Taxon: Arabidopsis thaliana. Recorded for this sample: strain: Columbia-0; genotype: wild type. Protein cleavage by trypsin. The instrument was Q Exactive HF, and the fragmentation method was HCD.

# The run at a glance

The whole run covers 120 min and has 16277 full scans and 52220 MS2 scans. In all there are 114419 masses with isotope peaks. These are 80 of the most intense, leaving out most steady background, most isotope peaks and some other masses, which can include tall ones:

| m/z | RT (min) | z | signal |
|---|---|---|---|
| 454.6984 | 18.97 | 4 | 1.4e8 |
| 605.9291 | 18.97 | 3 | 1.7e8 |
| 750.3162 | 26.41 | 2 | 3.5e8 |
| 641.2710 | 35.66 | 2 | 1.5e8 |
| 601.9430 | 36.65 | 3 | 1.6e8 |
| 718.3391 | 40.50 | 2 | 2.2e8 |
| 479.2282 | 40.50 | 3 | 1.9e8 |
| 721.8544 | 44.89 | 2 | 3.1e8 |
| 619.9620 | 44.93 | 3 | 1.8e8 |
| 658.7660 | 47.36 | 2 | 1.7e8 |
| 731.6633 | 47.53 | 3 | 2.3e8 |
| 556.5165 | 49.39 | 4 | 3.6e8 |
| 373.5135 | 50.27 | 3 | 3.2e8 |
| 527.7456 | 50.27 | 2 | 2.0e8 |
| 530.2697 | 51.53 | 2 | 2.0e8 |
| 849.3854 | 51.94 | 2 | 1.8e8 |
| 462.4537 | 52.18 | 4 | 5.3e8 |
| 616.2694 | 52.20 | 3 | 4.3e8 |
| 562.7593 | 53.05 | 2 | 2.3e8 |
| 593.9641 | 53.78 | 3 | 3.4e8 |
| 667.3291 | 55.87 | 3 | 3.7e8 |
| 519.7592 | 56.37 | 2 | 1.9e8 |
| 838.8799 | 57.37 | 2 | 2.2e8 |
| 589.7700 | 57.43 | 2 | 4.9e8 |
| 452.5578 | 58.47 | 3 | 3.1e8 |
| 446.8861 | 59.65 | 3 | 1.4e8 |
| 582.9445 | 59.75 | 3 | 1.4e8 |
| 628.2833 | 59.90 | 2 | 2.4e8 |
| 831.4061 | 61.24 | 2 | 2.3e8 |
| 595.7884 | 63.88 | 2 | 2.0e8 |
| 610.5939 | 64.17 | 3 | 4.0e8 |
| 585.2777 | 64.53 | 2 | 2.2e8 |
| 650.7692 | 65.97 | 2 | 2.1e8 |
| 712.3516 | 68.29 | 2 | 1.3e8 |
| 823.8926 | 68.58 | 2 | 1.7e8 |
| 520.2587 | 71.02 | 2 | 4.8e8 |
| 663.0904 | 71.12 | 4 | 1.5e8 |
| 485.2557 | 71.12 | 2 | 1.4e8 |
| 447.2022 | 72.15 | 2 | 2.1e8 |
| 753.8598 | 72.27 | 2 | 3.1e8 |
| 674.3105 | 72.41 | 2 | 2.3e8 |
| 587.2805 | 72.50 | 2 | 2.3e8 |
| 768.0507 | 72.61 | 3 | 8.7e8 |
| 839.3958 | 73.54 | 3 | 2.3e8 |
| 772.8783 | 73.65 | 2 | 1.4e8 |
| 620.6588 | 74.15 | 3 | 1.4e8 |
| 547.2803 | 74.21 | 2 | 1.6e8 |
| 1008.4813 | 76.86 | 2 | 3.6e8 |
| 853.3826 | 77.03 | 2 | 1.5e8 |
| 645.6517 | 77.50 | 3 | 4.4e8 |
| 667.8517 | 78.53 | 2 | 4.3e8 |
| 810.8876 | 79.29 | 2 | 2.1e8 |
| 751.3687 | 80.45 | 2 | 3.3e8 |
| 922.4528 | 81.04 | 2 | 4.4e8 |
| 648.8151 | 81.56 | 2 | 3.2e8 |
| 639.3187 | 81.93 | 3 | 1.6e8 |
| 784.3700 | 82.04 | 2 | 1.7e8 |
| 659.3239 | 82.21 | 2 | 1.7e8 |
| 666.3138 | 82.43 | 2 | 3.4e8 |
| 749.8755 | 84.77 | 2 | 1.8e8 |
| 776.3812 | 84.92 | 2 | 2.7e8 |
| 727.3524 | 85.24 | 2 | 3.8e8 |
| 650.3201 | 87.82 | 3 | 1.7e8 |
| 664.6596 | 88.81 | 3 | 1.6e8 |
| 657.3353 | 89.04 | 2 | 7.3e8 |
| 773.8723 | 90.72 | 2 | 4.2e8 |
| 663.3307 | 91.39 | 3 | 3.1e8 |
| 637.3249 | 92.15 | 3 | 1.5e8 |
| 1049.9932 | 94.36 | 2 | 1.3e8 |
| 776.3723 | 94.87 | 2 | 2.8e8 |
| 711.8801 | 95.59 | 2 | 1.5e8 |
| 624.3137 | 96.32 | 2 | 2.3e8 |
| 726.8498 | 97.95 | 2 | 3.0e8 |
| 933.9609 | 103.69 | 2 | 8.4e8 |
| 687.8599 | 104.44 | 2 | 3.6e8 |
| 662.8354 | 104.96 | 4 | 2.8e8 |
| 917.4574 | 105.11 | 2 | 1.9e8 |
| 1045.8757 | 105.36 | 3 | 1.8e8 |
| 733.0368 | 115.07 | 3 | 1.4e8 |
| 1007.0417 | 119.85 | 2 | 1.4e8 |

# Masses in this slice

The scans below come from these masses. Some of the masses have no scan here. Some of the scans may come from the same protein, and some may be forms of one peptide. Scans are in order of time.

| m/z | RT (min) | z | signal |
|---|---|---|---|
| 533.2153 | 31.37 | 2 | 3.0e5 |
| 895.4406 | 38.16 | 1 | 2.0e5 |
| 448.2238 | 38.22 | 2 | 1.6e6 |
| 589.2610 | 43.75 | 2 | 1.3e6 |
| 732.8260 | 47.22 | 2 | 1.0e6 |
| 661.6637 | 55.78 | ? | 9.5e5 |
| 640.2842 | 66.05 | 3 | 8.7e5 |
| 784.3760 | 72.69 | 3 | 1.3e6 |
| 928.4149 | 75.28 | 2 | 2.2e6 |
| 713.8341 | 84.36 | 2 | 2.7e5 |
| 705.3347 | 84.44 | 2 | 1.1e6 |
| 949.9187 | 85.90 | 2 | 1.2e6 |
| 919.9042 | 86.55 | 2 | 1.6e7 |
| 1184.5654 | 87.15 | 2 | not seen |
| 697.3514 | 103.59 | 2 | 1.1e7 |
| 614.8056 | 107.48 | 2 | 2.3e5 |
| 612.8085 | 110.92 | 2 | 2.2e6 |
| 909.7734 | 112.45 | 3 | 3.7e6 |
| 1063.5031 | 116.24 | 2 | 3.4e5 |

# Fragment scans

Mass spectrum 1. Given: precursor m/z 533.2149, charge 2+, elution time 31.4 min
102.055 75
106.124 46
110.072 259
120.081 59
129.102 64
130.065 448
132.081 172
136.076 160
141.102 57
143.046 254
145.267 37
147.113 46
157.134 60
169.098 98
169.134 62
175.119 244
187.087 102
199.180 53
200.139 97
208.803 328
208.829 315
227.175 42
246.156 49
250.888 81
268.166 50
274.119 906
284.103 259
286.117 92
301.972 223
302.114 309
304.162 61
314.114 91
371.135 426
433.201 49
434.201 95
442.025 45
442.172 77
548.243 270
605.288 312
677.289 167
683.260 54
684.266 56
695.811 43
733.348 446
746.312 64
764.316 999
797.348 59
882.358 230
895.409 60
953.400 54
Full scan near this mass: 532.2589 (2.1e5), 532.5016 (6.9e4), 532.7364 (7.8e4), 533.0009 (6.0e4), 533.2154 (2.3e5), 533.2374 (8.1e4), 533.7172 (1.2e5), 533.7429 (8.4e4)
Ranked matches: {"DWSENSGDR": "near certain, 99%"}
Source protein: hypothetical protein (At1g13190, A0A178WEB9)
Peaks accounted for:
mz,ion
102.055,E immonium
175.119,y1
274.119,a2
284.103,b2-H2O
302.114,b2
371.135,b3-H2O
434.201,y4
548.243,y5
677.289,y6
746.312,y7-H2O
764.316,y7

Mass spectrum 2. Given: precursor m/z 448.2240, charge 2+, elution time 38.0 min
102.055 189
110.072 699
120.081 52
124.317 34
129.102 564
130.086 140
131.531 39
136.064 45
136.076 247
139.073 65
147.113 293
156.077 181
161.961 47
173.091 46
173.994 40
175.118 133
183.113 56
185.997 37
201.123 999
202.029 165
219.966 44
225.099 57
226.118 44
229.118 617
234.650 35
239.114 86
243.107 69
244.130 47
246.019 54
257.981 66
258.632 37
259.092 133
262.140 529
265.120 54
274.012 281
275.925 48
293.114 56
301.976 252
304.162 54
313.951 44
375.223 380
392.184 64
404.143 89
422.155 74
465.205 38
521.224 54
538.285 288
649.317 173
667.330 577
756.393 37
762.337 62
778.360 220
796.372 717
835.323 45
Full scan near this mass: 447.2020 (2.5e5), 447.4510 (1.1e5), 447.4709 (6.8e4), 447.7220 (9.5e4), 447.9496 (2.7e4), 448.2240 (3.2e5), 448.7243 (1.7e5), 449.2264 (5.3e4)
Ranked matches: {"VEEYLDK": "near certain, 99%"}
Source protein: Phosphoserine phosphatase, chloroplastic (PSP, O82796)
Peaks accounted for:
mz,ion
102.055,E immonium
129.102,y1-H2O
130.086,y1-NH3
136.076,Y immonium
147.113,y1
201.123,a2
229.118,b2
244.130,y2-H2O
259.092,int(EE)
262.140,y2
265.120,int(EY-CO)
293.114,int(EY)
375.223,y3
392.184,int(YLD)
404.143,int(EEY-H2O)
422.155,int(EEY)
521.224,b4
538.285,y4
649.317,y5-H2O
667.330,y5
778.360,y6-H2O
796.372,y6

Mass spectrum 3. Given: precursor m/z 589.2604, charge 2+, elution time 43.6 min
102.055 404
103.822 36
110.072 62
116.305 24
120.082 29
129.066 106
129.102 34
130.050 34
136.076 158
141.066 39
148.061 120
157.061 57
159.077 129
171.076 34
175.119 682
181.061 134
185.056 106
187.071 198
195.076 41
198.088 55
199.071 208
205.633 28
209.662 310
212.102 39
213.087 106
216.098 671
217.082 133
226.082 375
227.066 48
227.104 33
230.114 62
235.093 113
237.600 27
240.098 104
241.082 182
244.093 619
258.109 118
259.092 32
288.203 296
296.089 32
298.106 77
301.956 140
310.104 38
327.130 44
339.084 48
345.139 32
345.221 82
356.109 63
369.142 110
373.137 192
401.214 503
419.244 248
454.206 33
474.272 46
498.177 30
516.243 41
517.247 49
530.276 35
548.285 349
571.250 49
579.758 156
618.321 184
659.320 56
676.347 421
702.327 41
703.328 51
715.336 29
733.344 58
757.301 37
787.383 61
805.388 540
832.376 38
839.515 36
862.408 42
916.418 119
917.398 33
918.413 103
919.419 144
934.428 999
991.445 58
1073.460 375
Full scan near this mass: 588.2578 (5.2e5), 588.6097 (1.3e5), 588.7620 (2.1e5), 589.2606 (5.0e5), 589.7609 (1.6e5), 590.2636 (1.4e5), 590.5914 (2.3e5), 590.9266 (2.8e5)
Ranked matches: {"NEEEQEMLR": "near certain, 99%"}
Source protein: WPP domain-interacting tail-anchored protein 2 (WIT2, A8MQR0)
Peaks accounted for:
mz,ion
102.055,E immonium
175.119,y1
216.098,a2
226.082,b2-H2O
227.066,b2-NH3
230.114,int(EQ-CO)
240.098,int(EQ-H2O)
241.082,int(EE-H2O)
244.093,b2
258.109,int(EQ)
259.092,int(EE)
288.203,y2
345.139,a3
356.109,b3-NH3
373.137,b3
419.244,y3
530.276,y4-H2O
548.285,y4
659.320,y5-NH3
676.347,y5
787.383,y6-H2O
805.388,y6
916.418,y7-H2O
917.398,y7-NH3
934.428,y7

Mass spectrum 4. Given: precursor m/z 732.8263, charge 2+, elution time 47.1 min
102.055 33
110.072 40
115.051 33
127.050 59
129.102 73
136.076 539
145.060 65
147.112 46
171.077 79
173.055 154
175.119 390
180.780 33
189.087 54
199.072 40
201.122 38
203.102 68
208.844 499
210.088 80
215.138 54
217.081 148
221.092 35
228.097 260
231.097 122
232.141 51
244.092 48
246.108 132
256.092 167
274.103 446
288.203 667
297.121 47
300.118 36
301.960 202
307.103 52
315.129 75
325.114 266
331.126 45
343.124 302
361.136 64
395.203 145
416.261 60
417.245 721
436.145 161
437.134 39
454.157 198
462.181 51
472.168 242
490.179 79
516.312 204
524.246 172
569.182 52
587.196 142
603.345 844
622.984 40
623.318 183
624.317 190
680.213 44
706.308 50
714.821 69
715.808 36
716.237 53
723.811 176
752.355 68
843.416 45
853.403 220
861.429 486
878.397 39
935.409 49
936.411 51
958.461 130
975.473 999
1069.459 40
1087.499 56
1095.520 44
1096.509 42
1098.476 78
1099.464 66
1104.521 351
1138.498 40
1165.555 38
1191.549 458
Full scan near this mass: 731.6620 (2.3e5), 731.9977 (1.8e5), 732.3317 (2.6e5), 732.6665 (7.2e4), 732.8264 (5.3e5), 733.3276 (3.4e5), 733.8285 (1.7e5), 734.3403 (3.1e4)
Ranked matches: {"N[Deamidated]GTSENEESVELR": "near certain, 98%"}
Source protein: WPP domain-interacting tail-anchored protein 2 (WIT2, A8MQR0)
Peaks accounted for:
mz,ion
102.055,E immonium
145.060,a2
171.077,int(TS-H2O)
173.055,b2
175.119,y1
189.087,int(TS)
199.072,int(SE-H2O)
217.081,int(SE)
244.092,int(EN)
246.108,a3
256.092,b3-H2O
274.103,b3
288.203,y2
331.126,int(SEN)
343.124,b4-H2O
361.136,b4
417.245,y3
462.181,a5
472.168,b5-H2O
490.179,b5
516.312,y4
587.196,b6-NH3
603.345,y5
716.237,b7-NH3
723.811,prec-H2O^2
843.416,y7-H2O
861.429,y7
958.461,y8-NH3
975.473,y8
1087.499,y9-NH3
1104.521,y9
1191.549,y10

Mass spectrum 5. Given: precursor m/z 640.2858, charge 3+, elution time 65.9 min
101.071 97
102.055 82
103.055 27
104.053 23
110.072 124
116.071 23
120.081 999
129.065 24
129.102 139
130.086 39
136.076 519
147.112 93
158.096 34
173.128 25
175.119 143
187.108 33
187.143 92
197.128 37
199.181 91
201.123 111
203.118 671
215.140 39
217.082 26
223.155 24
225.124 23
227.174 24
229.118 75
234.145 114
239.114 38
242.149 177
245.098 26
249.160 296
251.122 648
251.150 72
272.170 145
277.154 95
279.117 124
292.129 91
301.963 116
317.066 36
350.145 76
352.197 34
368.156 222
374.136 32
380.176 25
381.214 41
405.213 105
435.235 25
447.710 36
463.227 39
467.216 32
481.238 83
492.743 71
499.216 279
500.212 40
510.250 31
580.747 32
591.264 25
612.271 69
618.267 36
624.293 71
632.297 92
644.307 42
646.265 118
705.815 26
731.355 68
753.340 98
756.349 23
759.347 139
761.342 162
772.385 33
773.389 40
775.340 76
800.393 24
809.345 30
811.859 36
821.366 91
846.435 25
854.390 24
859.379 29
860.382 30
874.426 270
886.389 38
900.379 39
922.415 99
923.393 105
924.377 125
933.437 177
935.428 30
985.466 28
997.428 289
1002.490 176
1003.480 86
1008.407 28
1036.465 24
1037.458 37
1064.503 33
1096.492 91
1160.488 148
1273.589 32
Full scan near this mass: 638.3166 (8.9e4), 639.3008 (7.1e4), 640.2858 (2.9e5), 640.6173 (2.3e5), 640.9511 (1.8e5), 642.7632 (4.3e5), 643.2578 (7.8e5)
Ranked matches: {"FMETHIYPM[Oxidation]ENEFSK": "near certain, 99%"}
Source protein: Probable acyl-CoA dehydrogenase IBR3 (IBR3, Q8RWZ3)
Peaks accounted for:
mz,ion
102.055,E immonium
104.053,M immonium
110.072,H immonium
120.081,F immonium
129.102,y1-H2O
130.086,y1-NH3
136.076,Y immonium
147.112,y1
223.155,int(HI-CO)
234.145,y2
239.114,int(TH)
251.122,a2
251.150,int(HI)
279.117,b2
350.145,int(ETH-H2O)
352.197,int(THI)
368.156,int(ETH)
374.136,int(PM[Oxidation]E)
380.176,b6^2
381.214,y3
467.216,y8-CH4SO^2
481.238,int(ETHI)
499.216,y8^2
510.250,y4
580.747,y9^2
618.267,a5
624.293,y5
646.265,b5
705.815,y11^2
731.355,a6
753.340,y6
756.349,y12^2
759.347,b6
811.859,y13-H2O^2
854.390,y14-CH4SO^2
886.389,y14^2
900.379,y7
922.415,b7
997.428,y8
1096.492,y9-CH4SO
1160.488,y9
1273.589,y10
Probably mixed in: IYQLEDDLNR/2 at m/z 639.82, with y1 175.119, b2 277.154, b3 405.213, y5 632.297, y6 761.342, y7 874.426, y8 1002.490

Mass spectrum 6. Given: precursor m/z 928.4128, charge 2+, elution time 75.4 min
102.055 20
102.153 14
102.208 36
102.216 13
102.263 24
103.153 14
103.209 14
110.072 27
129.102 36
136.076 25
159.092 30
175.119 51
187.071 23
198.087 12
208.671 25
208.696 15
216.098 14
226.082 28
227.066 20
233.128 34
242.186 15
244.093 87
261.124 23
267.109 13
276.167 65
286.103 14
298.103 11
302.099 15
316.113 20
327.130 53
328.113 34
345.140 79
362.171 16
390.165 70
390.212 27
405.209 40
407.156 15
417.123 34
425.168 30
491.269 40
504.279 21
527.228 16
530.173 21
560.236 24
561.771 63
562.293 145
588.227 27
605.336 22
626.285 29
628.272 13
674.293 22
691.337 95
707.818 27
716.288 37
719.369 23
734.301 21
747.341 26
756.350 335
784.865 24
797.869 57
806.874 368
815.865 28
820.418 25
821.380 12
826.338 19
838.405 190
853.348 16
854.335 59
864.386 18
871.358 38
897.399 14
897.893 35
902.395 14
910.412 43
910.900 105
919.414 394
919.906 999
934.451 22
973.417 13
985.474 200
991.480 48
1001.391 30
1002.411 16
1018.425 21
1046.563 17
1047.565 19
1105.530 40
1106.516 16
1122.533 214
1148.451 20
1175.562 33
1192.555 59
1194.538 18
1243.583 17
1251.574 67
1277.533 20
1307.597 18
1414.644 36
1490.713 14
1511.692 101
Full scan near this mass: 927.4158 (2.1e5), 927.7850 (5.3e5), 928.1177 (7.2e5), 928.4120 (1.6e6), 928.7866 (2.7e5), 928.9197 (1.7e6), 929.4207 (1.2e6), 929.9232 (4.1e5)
Ranked matches: {"QDTPYEHFFEATNTR": "near certain, 99%"}
Source protein: T19F6.7 protein (T19F6.7, O22978)
Peaks accounted for:
mz,ion
102.055,E immonium
110.072,H immonium
136.076,Y immonium
175.119,y1
216.098,a2
226.082,b2-H2O
227.066,b2-NH3
233.128,int(PY-CO)
244.093,b2
261.124,int(PY)
267.109,int(EH)
276.167,y2
327.130,b3-H2O
328.113,b3-NH3
345.140,b3
362.171,int(TPY)
390.165,int(PYE)
390.212,y3
425.168,b4-NH3
527.228,int(PYEH)
561.771,y9^2
562.293,y5
588.227,b5-NH3
626.285,y10^2
674.293,int(PYEHF)
691.337,y6
707.818,y11^2
716.288,b6-H2O
734.301,b6
747.341,y12-H2O^2
756.350,y12^2
797.869,y13-H2O^2
806.874,y13^2
821.380,y7-NH3
838.405,y7
853.348,b7-H2O
854.335,b7-NH3
864.386,y14^2
871.358,b7
919.414,prec-H2O^2
919.906,prec-NH3^2
985.474,y8
1001.391,b8-NH3
1018.425,b8
1122.533,y9
1251.574,y10
1414.644,y11
1511.692,y12

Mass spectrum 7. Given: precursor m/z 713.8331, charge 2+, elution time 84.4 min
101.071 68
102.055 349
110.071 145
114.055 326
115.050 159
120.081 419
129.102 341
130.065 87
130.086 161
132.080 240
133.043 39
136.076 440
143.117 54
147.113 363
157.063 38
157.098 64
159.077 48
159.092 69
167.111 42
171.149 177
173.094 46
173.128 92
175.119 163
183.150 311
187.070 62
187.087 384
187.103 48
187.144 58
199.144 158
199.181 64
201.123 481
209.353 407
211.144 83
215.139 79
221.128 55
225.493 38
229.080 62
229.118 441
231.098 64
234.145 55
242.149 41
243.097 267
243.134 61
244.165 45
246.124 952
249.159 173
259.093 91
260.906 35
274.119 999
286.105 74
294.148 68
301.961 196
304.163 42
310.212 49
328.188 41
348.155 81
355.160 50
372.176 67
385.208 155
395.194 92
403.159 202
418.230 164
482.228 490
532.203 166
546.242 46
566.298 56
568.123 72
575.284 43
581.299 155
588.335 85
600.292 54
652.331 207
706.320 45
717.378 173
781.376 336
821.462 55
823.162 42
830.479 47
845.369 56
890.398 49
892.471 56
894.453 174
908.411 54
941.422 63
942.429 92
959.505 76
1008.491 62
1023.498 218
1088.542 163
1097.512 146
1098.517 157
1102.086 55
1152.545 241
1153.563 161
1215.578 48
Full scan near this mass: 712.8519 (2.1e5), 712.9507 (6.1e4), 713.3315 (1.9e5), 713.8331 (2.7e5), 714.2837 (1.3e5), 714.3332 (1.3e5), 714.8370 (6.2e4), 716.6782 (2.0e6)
Ranked matches: {"SWEELEAVSTM[Oxidation]K with an M+1 precursor": "near certain, 99%"}
Source protein: Lysosomal Pro-X carboxypeptidase (At2g24280, A0A654EVN4)
Peaks accounted for:
mz,ion
102.055,E immonium
129.102,y1-H2O
130.086,y1-NH3
147.113,y1
159.092,W immonium
246.124,a2
274.119,b2
294.148,y2
372.176,int(EEL)
395.194,y3
403.159,b3
418.230,y4-CH4SO
482.228,y4
532.203,b4
581.299,y5
588.335,y6-CH4SO
652.331,y6
717.378,y7-CH4SO
781.376,y7
845.369,b7
894.453,y8
959.505,y9-CH4SO
1023.498,y9
1088.542,y10-CH4SO
1152.545,y10

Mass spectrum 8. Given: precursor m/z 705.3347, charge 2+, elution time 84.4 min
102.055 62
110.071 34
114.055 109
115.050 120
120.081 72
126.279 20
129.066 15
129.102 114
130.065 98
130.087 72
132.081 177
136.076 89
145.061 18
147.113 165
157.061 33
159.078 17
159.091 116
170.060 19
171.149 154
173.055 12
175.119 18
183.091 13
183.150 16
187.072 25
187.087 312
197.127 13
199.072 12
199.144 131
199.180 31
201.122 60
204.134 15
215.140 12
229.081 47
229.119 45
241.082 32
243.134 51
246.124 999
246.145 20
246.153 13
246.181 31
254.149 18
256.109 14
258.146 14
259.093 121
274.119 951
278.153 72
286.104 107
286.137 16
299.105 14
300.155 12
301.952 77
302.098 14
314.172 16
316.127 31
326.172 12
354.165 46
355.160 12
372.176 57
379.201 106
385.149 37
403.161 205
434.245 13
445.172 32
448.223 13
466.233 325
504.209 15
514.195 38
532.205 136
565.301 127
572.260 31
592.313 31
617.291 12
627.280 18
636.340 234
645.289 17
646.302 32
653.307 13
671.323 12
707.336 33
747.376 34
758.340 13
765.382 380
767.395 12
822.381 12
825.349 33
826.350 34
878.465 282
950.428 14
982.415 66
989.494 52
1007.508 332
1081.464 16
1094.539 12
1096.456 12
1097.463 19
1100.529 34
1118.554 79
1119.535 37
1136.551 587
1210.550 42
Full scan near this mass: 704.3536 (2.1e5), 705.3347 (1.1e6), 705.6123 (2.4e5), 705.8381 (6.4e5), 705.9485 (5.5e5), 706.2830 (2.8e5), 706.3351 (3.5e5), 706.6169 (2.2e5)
Ranked matches: {"SWEELEAVSTMK": "near certain, 99%"}
Source protein: Lysosomal Pro-X carboxypeptidase (At2g24280, A0A654EVN4)
Peaks accounted for:
mz,ion
102.055,E immonium
129.102,y1-H2O
130.087,y1-NH3
147.113,y1
159.091,W immonium
215.140,int(EL-CO)
241.082,int(EE-H2O)
243.134,int(EL)
246.124,a2
256.109,b2-H2O
258.146,int(AVS)
259.093,int(EE)
274.119,b2
278.153,y2
300.155,int(EAV)
314.172,int(LEA)
316.127,int(WE)
354.165,int(EEL-H2O)
372.176,int(EEL)
379.201,y3
385.149,b3-H2O
403.161,b3
445.172,int(WEE)
448.223,y4-H2O
466.233,y4
504.209,a4
514.195,b4-H2O
532.205,b4
565.301,y5
617.291,a5
627.280,b5-H2O
636.340,y6
645.289,b5
653.307,y11-NH3^2
747.376,y7-H2O
765.382,y7
878.465,y8
989.494,y9-H2O
1007.508,y9
1119.535,y10-NH3
1136.551,y10

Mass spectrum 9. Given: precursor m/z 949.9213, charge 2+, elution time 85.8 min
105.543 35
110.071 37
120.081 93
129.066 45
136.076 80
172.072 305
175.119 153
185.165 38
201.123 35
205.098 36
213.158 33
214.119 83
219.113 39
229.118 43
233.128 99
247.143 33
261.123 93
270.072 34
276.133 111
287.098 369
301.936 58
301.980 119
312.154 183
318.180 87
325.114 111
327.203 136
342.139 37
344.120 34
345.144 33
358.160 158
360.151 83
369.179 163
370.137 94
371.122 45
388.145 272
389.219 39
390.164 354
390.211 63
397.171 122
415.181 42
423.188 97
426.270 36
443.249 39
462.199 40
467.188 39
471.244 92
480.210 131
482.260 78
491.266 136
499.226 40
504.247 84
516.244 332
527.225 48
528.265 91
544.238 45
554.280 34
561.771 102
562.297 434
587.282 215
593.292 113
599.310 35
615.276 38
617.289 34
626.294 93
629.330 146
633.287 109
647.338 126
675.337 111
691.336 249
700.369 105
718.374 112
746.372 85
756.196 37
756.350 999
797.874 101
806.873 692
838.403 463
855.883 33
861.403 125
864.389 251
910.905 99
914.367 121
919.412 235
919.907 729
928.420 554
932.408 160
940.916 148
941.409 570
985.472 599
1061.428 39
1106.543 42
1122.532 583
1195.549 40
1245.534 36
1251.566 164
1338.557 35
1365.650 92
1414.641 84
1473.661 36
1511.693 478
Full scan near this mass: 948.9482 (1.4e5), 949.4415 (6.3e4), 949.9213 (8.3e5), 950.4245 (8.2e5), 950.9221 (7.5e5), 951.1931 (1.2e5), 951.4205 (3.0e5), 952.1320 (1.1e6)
Compared with scan 6, this peptide measures about 43.02 Da heavier. Shared peaks include scan 6's y9^2, y10, y10^2, y11, y12, y12^2, y13^2 and y14^2. Moved by the same mass: that scan's b7 to 914.367, b8 to 1061.428.
Ranked matches: {"[Carbamyl]-QDTPYEHFFEATNTR": "very likely, 90%"}
Source protein: T19F6.7 protein (T19F6.7, O22978)
Peaks accounted for:
mz,ion
110.071,H immonium
120.081,F immonium
136.076,Y immonium
172.072,b1
175.119,y1
233.128,int(PY-CO)
261.123,int(PY)
270.072,b2-NH3
287.098,b2
360.151,a3
370.137,b3-H2O
371.122,b3-NH3
388.145,b3
390.164,int(PYE)
390.211,y3
467.188,b4-H2O
491.266,y4
527.225,int(PYEH)
561.771,y9^2
562.297,y5
617.289,y10-H2O^2
626.294,y10^2
691.336,y6
756.350,y12^2
797.874,y13-H2O^2
806.873,y13^2
838.403,y7
855.883,y14-NH3^2
864.389,y14^2
914.367,b7
940.916,prec-H2O^2
941.409,prec-NH3^2
985.472,y8
1061.428,b8
1122.532,y9
1251.566,y10
1414.641,y11
1511.693,y12

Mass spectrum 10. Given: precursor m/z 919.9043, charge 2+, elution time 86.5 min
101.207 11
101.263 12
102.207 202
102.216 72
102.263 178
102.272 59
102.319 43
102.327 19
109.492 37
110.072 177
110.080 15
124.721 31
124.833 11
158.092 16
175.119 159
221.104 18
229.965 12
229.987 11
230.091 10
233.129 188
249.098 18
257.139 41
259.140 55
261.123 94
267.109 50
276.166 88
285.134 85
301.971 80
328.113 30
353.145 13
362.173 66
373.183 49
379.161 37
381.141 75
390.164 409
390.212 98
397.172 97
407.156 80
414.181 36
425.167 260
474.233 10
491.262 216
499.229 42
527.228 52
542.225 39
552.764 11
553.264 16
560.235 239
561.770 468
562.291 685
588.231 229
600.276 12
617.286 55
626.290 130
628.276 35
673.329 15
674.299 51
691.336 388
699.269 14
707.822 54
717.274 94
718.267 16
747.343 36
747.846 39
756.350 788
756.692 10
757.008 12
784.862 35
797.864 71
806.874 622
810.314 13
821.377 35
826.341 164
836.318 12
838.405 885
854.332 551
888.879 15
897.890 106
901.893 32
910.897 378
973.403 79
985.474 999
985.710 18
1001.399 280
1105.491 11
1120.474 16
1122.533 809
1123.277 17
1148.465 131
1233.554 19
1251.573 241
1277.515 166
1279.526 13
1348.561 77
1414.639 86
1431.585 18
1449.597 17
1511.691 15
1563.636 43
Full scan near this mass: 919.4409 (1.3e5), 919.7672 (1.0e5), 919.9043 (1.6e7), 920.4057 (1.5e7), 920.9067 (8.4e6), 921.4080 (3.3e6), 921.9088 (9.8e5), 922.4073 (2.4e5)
Against scan 6, this peptide measures about 17.02 Da lighter. Shared peaks include that scan's y9^2, y10, y10^2, y11, y11^2, y12, y12^2 and y13^2. Shifted by that mass: scan 6's b6 to 717.274, b7 to 854.332, b8 to 1001.399.
Ranked matches: {"[Gln->pyro-Glu]-QDTPYEHFFEATNTR": "near certain, 99%"}
Source protein: T19F6.7 protein (T19F6.7, O22978)
Peaks accounted for:
mz,ion
110.072,H immonium
158.092,y1-NH3
175.119,y1
233.129,int(PY-CO)
249.098,int(EH-H2O)
257.139,int(HF-CO)
259.140,y2-NH3
261.123,int(PY)
267.109,int(EH)
276.166,y2
285.134,int(HF)
328.113,b3
362.173,int(TPY)
373.183,y3-NH3
390.164,int(PYE)
390.212,y3
397.172,a4
407.156,b4-H2O
425.167,b4
474.233,y4-NH3
491.262,y4
527.228,int(PYEH)
552.764,y9-H2O^2
560.235,a5
561.770,y9^2
562.291,y5
588.231,b5
617.286,y10-H2O^2
626.290,y10^2
673.329,y6-H2O
691.336,y6
699.269,b6-H2O
707.822,y11^2
717.274,b6
747.343,y12-H2O^2
747.846,y12-H2O^2 M+1
756.350,y12^2
797.864,y13-H2O^2
806.874,y13^2
821.377,y7-NH3
826.341,a7
836.318,b7-H2O
838.405,y7
854.332,b7
910.897,prec-H2O^2
973.403,a8
985.474,y8
1001.399,b8
1120.474,a9
1122.533,y9
1148.465,b9
1233.554,y10-H2O
1251.573,y10
1277.515,b10
1414.639,y11
1431.585,b12-H2O
1449.597,b12
1511.691,y12
1563.636,b13

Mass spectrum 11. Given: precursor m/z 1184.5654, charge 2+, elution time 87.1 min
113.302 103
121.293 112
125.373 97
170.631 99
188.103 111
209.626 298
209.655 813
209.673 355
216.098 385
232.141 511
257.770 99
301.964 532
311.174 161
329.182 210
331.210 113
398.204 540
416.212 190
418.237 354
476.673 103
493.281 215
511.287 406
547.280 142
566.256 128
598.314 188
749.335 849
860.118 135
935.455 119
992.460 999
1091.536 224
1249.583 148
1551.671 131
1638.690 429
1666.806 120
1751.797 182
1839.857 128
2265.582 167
Ranked matches: none found
Part of the spectrum fits: NTISLSLSDESEVGSVSDESVGR/2 at m/z 1184.06, with b2 216.098, y2 232.141, b3 329.182, y3 331.210, b4 416.212, y5 547.280, y10 992.460, y11 1091.536, y15 1551.671, y17 1751.797

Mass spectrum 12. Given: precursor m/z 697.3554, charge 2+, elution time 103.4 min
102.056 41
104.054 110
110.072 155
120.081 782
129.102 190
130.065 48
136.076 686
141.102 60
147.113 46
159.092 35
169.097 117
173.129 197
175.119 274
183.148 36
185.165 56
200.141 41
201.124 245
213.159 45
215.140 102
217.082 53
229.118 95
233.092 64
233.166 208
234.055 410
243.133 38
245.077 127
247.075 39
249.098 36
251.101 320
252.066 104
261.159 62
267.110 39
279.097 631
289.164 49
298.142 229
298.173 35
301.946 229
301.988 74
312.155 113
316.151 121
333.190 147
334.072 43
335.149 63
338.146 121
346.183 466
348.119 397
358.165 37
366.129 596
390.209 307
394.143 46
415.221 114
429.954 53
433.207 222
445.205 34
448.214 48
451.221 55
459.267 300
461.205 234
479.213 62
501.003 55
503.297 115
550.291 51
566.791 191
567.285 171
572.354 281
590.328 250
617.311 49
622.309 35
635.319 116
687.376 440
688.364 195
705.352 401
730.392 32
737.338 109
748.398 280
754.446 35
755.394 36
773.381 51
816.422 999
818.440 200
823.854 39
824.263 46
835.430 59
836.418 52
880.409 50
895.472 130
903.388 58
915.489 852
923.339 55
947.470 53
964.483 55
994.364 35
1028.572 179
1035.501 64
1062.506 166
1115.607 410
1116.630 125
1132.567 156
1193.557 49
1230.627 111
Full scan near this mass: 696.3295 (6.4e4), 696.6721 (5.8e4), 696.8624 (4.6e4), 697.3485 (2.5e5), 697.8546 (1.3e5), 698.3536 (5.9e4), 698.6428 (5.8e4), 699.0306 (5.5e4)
Ranked matches: {"YDSLVEDILGNR": "near certain, 99%"}
Source protein: Nuclear pore complex protein NUP205 (NUP205, F4KBW6)
Peaks accounted for:
mz,ion
102.056,E immonium
136.076,Y immonium
173.129,int(SL-CO)
175.119,y1
185.165,int(LV-CO)
201.124,int(SL)
213.159,int(LV)
217.082,int(ED-CO)
229.118,int(VE)
245.077,int(ED)
251.101,a2
279.097,b2
289.164,y2
298.142,int(DSL-H2O)
316.151,int(DSL)
346.183,y3
348.119,b3-H2O
366.129,b3
415.221,int(DSLV)
451.221,a4
459.267,y4
461.205,b4-H2O
479.213,b4
572.354,y5
687.376,y6
816.422,y7
915.489,y8
1028.572,y9
1115.607,y10
1230.627,y11

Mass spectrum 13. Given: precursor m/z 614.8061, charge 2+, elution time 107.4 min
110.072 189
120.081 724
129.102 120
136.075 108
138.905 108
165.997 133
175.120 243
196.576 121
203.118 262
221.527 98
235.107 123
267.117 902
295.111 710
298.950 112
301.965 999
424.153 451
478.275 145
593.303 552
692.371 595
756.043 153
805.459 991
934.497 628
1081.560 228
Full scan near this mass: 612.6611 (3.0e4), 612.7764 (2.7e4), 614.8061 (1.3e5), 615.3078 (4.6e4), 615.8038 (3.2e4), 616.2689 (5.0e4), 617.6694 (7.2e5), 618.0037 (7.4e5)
Ranked matches: {"M[Oxidation]FELVDW[Trp->Kynurenin]LR": "very likely, 90%"}
Source protein: Probable acyl-CoA dehydrogenase IBR3 (IBR3, Q8RWZ3)
Peaks accounted for:
mz,ion
120.081,F immonium
175.120,y1
267.117,a2
295.111,b2
424.153,b3
478.275,y3
593.303,y4
692.371,y5
805.459,y6
934.497,y7
1081.560,y8

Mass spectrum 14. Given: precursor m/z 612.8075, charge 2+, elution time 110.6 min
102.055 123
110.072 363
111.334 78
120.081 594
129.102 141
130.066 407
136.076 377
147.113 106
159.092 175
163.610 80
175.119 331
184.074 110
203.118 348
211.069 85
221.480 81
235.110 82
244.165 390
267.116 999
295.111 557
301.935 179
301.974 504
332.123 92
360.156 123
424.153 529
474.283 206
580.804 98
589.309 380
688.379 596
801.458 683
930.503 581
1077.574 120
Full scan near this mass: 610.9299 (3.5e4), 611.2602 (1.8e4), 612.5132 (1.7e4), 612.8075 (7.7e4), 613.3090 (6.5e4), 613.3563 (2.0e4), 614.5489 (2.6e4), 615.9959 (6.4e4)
Relative to scan 13, this peptide measures about 4.00 Da lighter. Shared peaks include that scan's b2, b3 and y1. Shifted by that mass: that scan's y3 to 474.283, y4 to 589.309, y5 to 688.379, y6 to 801.458, y7 to 930.503.
Ranked matches: {"M[Oxidation]FELVDWLR": "near certain, 99%"}
Source protein: Probable acyl-CoA dehydrogenase IBR3 (IBR3, Q8RWZ3)
Peaks accounted for:
mz,ion
102.055,E immonium
120.081,F immonium
159.092,W immonium
175.119,y1
267.116,a2
295.111,b2
360.156,b3-CH4SO
424.153,b3
474.283,y3
580.804,prec-CH4SO^2
589.309,y4
688.379,y5
801.458,y6
930.503,y7
1077.574,y8

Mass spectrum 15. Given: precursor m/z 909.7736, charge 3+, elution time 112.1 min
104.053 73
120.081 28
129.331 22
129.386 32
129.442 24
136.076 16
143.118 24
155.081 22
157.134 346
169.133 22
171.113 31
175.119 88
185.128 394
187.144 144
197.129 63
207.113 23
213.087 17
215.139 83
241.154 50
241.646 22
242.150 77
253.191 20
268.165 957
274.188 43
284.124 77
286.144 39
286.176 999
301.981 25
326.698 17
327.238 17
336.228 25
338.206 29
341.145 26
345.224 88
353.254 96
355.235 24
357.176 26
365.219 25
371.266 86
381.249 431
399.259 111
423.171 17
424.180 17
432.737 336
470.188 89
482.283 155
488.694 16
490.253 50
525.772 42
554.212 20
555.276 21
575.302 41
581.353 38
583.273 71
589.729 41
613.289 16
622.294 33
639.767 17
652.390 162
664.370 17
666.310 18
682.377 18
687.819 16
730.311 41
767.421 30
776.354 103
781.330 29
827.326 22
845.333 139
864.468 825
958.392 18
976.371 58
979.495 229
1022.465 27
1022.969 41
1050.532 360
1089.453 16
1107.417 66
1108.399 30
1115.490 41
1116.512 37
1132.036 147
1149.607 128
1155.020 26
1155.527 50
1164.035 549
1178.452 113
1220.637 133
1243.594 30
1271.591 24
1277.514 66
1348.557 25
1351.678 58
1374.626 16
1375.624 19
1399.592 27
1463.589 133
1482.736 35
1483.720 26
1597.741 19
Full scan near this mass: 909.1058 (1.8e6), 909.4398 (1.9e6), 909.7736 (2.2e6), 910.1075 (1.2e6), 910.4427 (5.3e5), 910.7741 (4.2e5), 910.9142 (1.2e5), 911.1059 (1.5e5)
Ranked matches: no reliable match
Part of the spectrum fits: AITLPGEGEIM[Oxidation]DMMAVADPDAVHAVR/3 at m/z 909.11, with y1 175.119, b2 185.128, y2 274.188, b3 286.176, y3 345.224, b4 399.259, y4 482.283, y5 581.353, y6 652.390, b7 682.377, y7 767.421, y8 864.468, y9 979.495, y10 1050.532, y11 1149.607, y12 1220.637, b12 1243.594, y13 1351.678, b13 1374.626, y15 1597.741

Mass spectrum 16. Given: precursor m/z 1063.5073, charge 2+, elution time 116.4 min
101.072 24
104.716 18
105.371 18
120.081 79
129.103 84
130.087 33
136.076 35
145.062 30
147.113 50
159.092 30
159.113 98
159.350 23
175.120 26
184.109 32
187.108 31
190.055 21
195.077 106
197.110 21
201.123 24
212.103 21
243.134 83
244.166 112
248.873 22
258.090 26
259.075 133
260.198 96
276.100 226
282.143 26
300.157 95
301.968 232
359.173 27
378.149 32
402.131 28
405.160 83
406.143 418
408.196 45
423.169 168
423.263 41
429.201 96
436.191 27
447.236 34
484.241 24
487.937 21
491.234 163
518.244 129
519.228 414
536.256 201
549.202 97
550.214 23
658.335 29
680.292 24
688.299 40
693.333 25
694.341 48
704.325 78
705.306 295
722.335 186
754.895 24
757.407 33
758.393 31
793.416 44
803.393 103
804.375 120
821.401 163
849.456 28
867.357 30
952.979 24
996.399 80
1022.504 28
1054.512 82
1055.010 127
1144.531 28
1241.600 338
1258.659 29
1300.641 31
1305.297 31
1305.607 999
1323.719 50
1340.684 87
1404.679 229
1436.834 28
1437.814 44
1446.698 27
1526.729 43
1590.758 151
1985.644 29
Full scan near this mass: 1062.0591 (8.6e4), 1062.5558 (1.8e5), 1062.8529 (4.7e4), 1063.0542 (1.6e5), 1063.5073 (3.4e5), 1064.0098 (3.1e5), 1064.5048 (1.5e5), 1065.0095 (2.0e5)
Ranked matches: {"QM[Oxidation]FLWVPIVEM[Oxidation]SMEEPK": "toss-up, 55%", "QM[Oxidation]FLWVPIVEMSM[Oxidation]EEPK": "toss-up, 45%"}
Source protein: T19F6.7 protein (T19F6.7, O22978)
Peaks accounted for (best match):
mz,ion
101.072,a1
120.081,F immonium
129.103,y1-H2O
130.087,y1-NH3
147.113,y1
159.092,W immonium
212.103,b2-CH4SO
244.166,y2
258.090,b2-H2O
259.075,b2-NH3
276.100,b2
359.173,b3-CH4SO
405.160,b3-H2O
406.143,b3-NH3
408.196,int(M[Oxidation]FL)
423.169,b3
447.236,int(FLW)
484.241,y4-H2O
518.244,b4-H2O
519.228,b4-NH3
536.256,b4
658.335,b5-CH4SO
694.341,a5
704.325,b5-H2O
705.306,b5-NH3
722.335,b5
757.407,b6-CH4SO
803.393,b6-H2O
804.375,b6-NH3
821.401,b6
867.357,y7
996.399,y8
1054.512,prec-H2O^2
1055.010,prec-H2O^2 M+1
1305.607,y11
1340.684,y12-CH4SO
1404.679,y12
1590.758,y13

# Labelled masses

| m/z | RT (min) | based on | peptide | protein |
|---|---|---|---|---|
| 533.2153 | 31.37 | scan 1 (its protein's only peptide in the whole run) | DWSENSGDR | hypothetical protein (A0A178WEB9) (rests on one peptide) |
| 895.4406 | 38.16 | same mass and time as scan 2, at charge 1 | VEEYLDK | PSP |
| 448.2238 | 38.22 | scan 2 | VEEYLDK | PSP |
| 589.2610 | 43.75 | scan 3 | NEEEQEMLR | WIT2 |
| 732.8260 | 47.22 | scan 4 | N[Deamidated]GTSENEESVELR | WIT2 |
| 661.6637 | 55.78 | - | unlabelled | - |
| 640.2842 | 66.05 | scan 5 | FMETHIYPM[Oxidation]ENEFSK | IBR3 |
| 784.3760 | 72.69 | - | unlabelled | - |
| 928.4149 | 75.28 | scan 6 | QDTPYEHFFEATNTR | T19F6.7 |
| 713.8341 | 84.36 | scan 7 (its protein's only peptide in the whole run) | SWEELEAVSTM[Oxidation]K with an M+1 precursor | Lysosomal Pro-X carboxypeptidase (A0A654EVN4) (rests on one peptide) |
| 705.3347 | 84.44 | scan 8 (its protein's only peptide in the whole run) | SWEELEAVSTMK | Lysosomal Pro-X carboxypeptidase (A0A654EVN4) (rests on one peptide) |
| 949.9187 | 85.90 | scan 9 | [Carbamyl]-QDTPYEHFFEATNTR | T19F6.7 |
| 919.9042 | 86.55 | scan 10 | [Gln->pyro-Glu]-QDTPYEHFFEATNTR | T19F6.7 |
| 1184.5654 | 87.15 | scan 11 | unlabelled | - |
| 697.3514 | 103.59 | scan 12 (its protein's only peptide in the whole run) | YDSLVEDILGNR | NUP205 (rests on one peptide) |
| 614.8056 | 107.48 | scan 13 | M[Oxidation]FELVDW[Trp->Kynurenin]LR | IBR3 |
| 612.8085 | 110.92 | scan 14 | M[Oxidation]FELVDWLR | IBR3 |
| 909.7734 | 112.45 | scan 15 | unlabelled | - |
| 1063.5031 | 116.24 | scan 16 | QM[Oxidation]FLWVPIVEM[Oxidation]SMEEPK (site uncertain) | T19F6.7 |

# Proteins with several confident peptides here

- Scans 3 and 4: 2 peptides of WPP domain-interacting tail-anchored protein 2 (WIT2, A8MQR0). These scans cover residues 17-25 and 157-169 of its 627 residues.
- Scans 5, 13 and 14: 2 peptides of Probable acyl-CoA dehydrogenase IBR3 (IBR3, Q8RWZ3). These scans cover residues 204-212 and 416-430 of its 824 residues.
- Scans 6, 9, 10 and 16: 2 peptides of T19F6.7 protein (T19F6.7, O22978). These scans cover residues 64-78 and 104-120 of its 157 residues.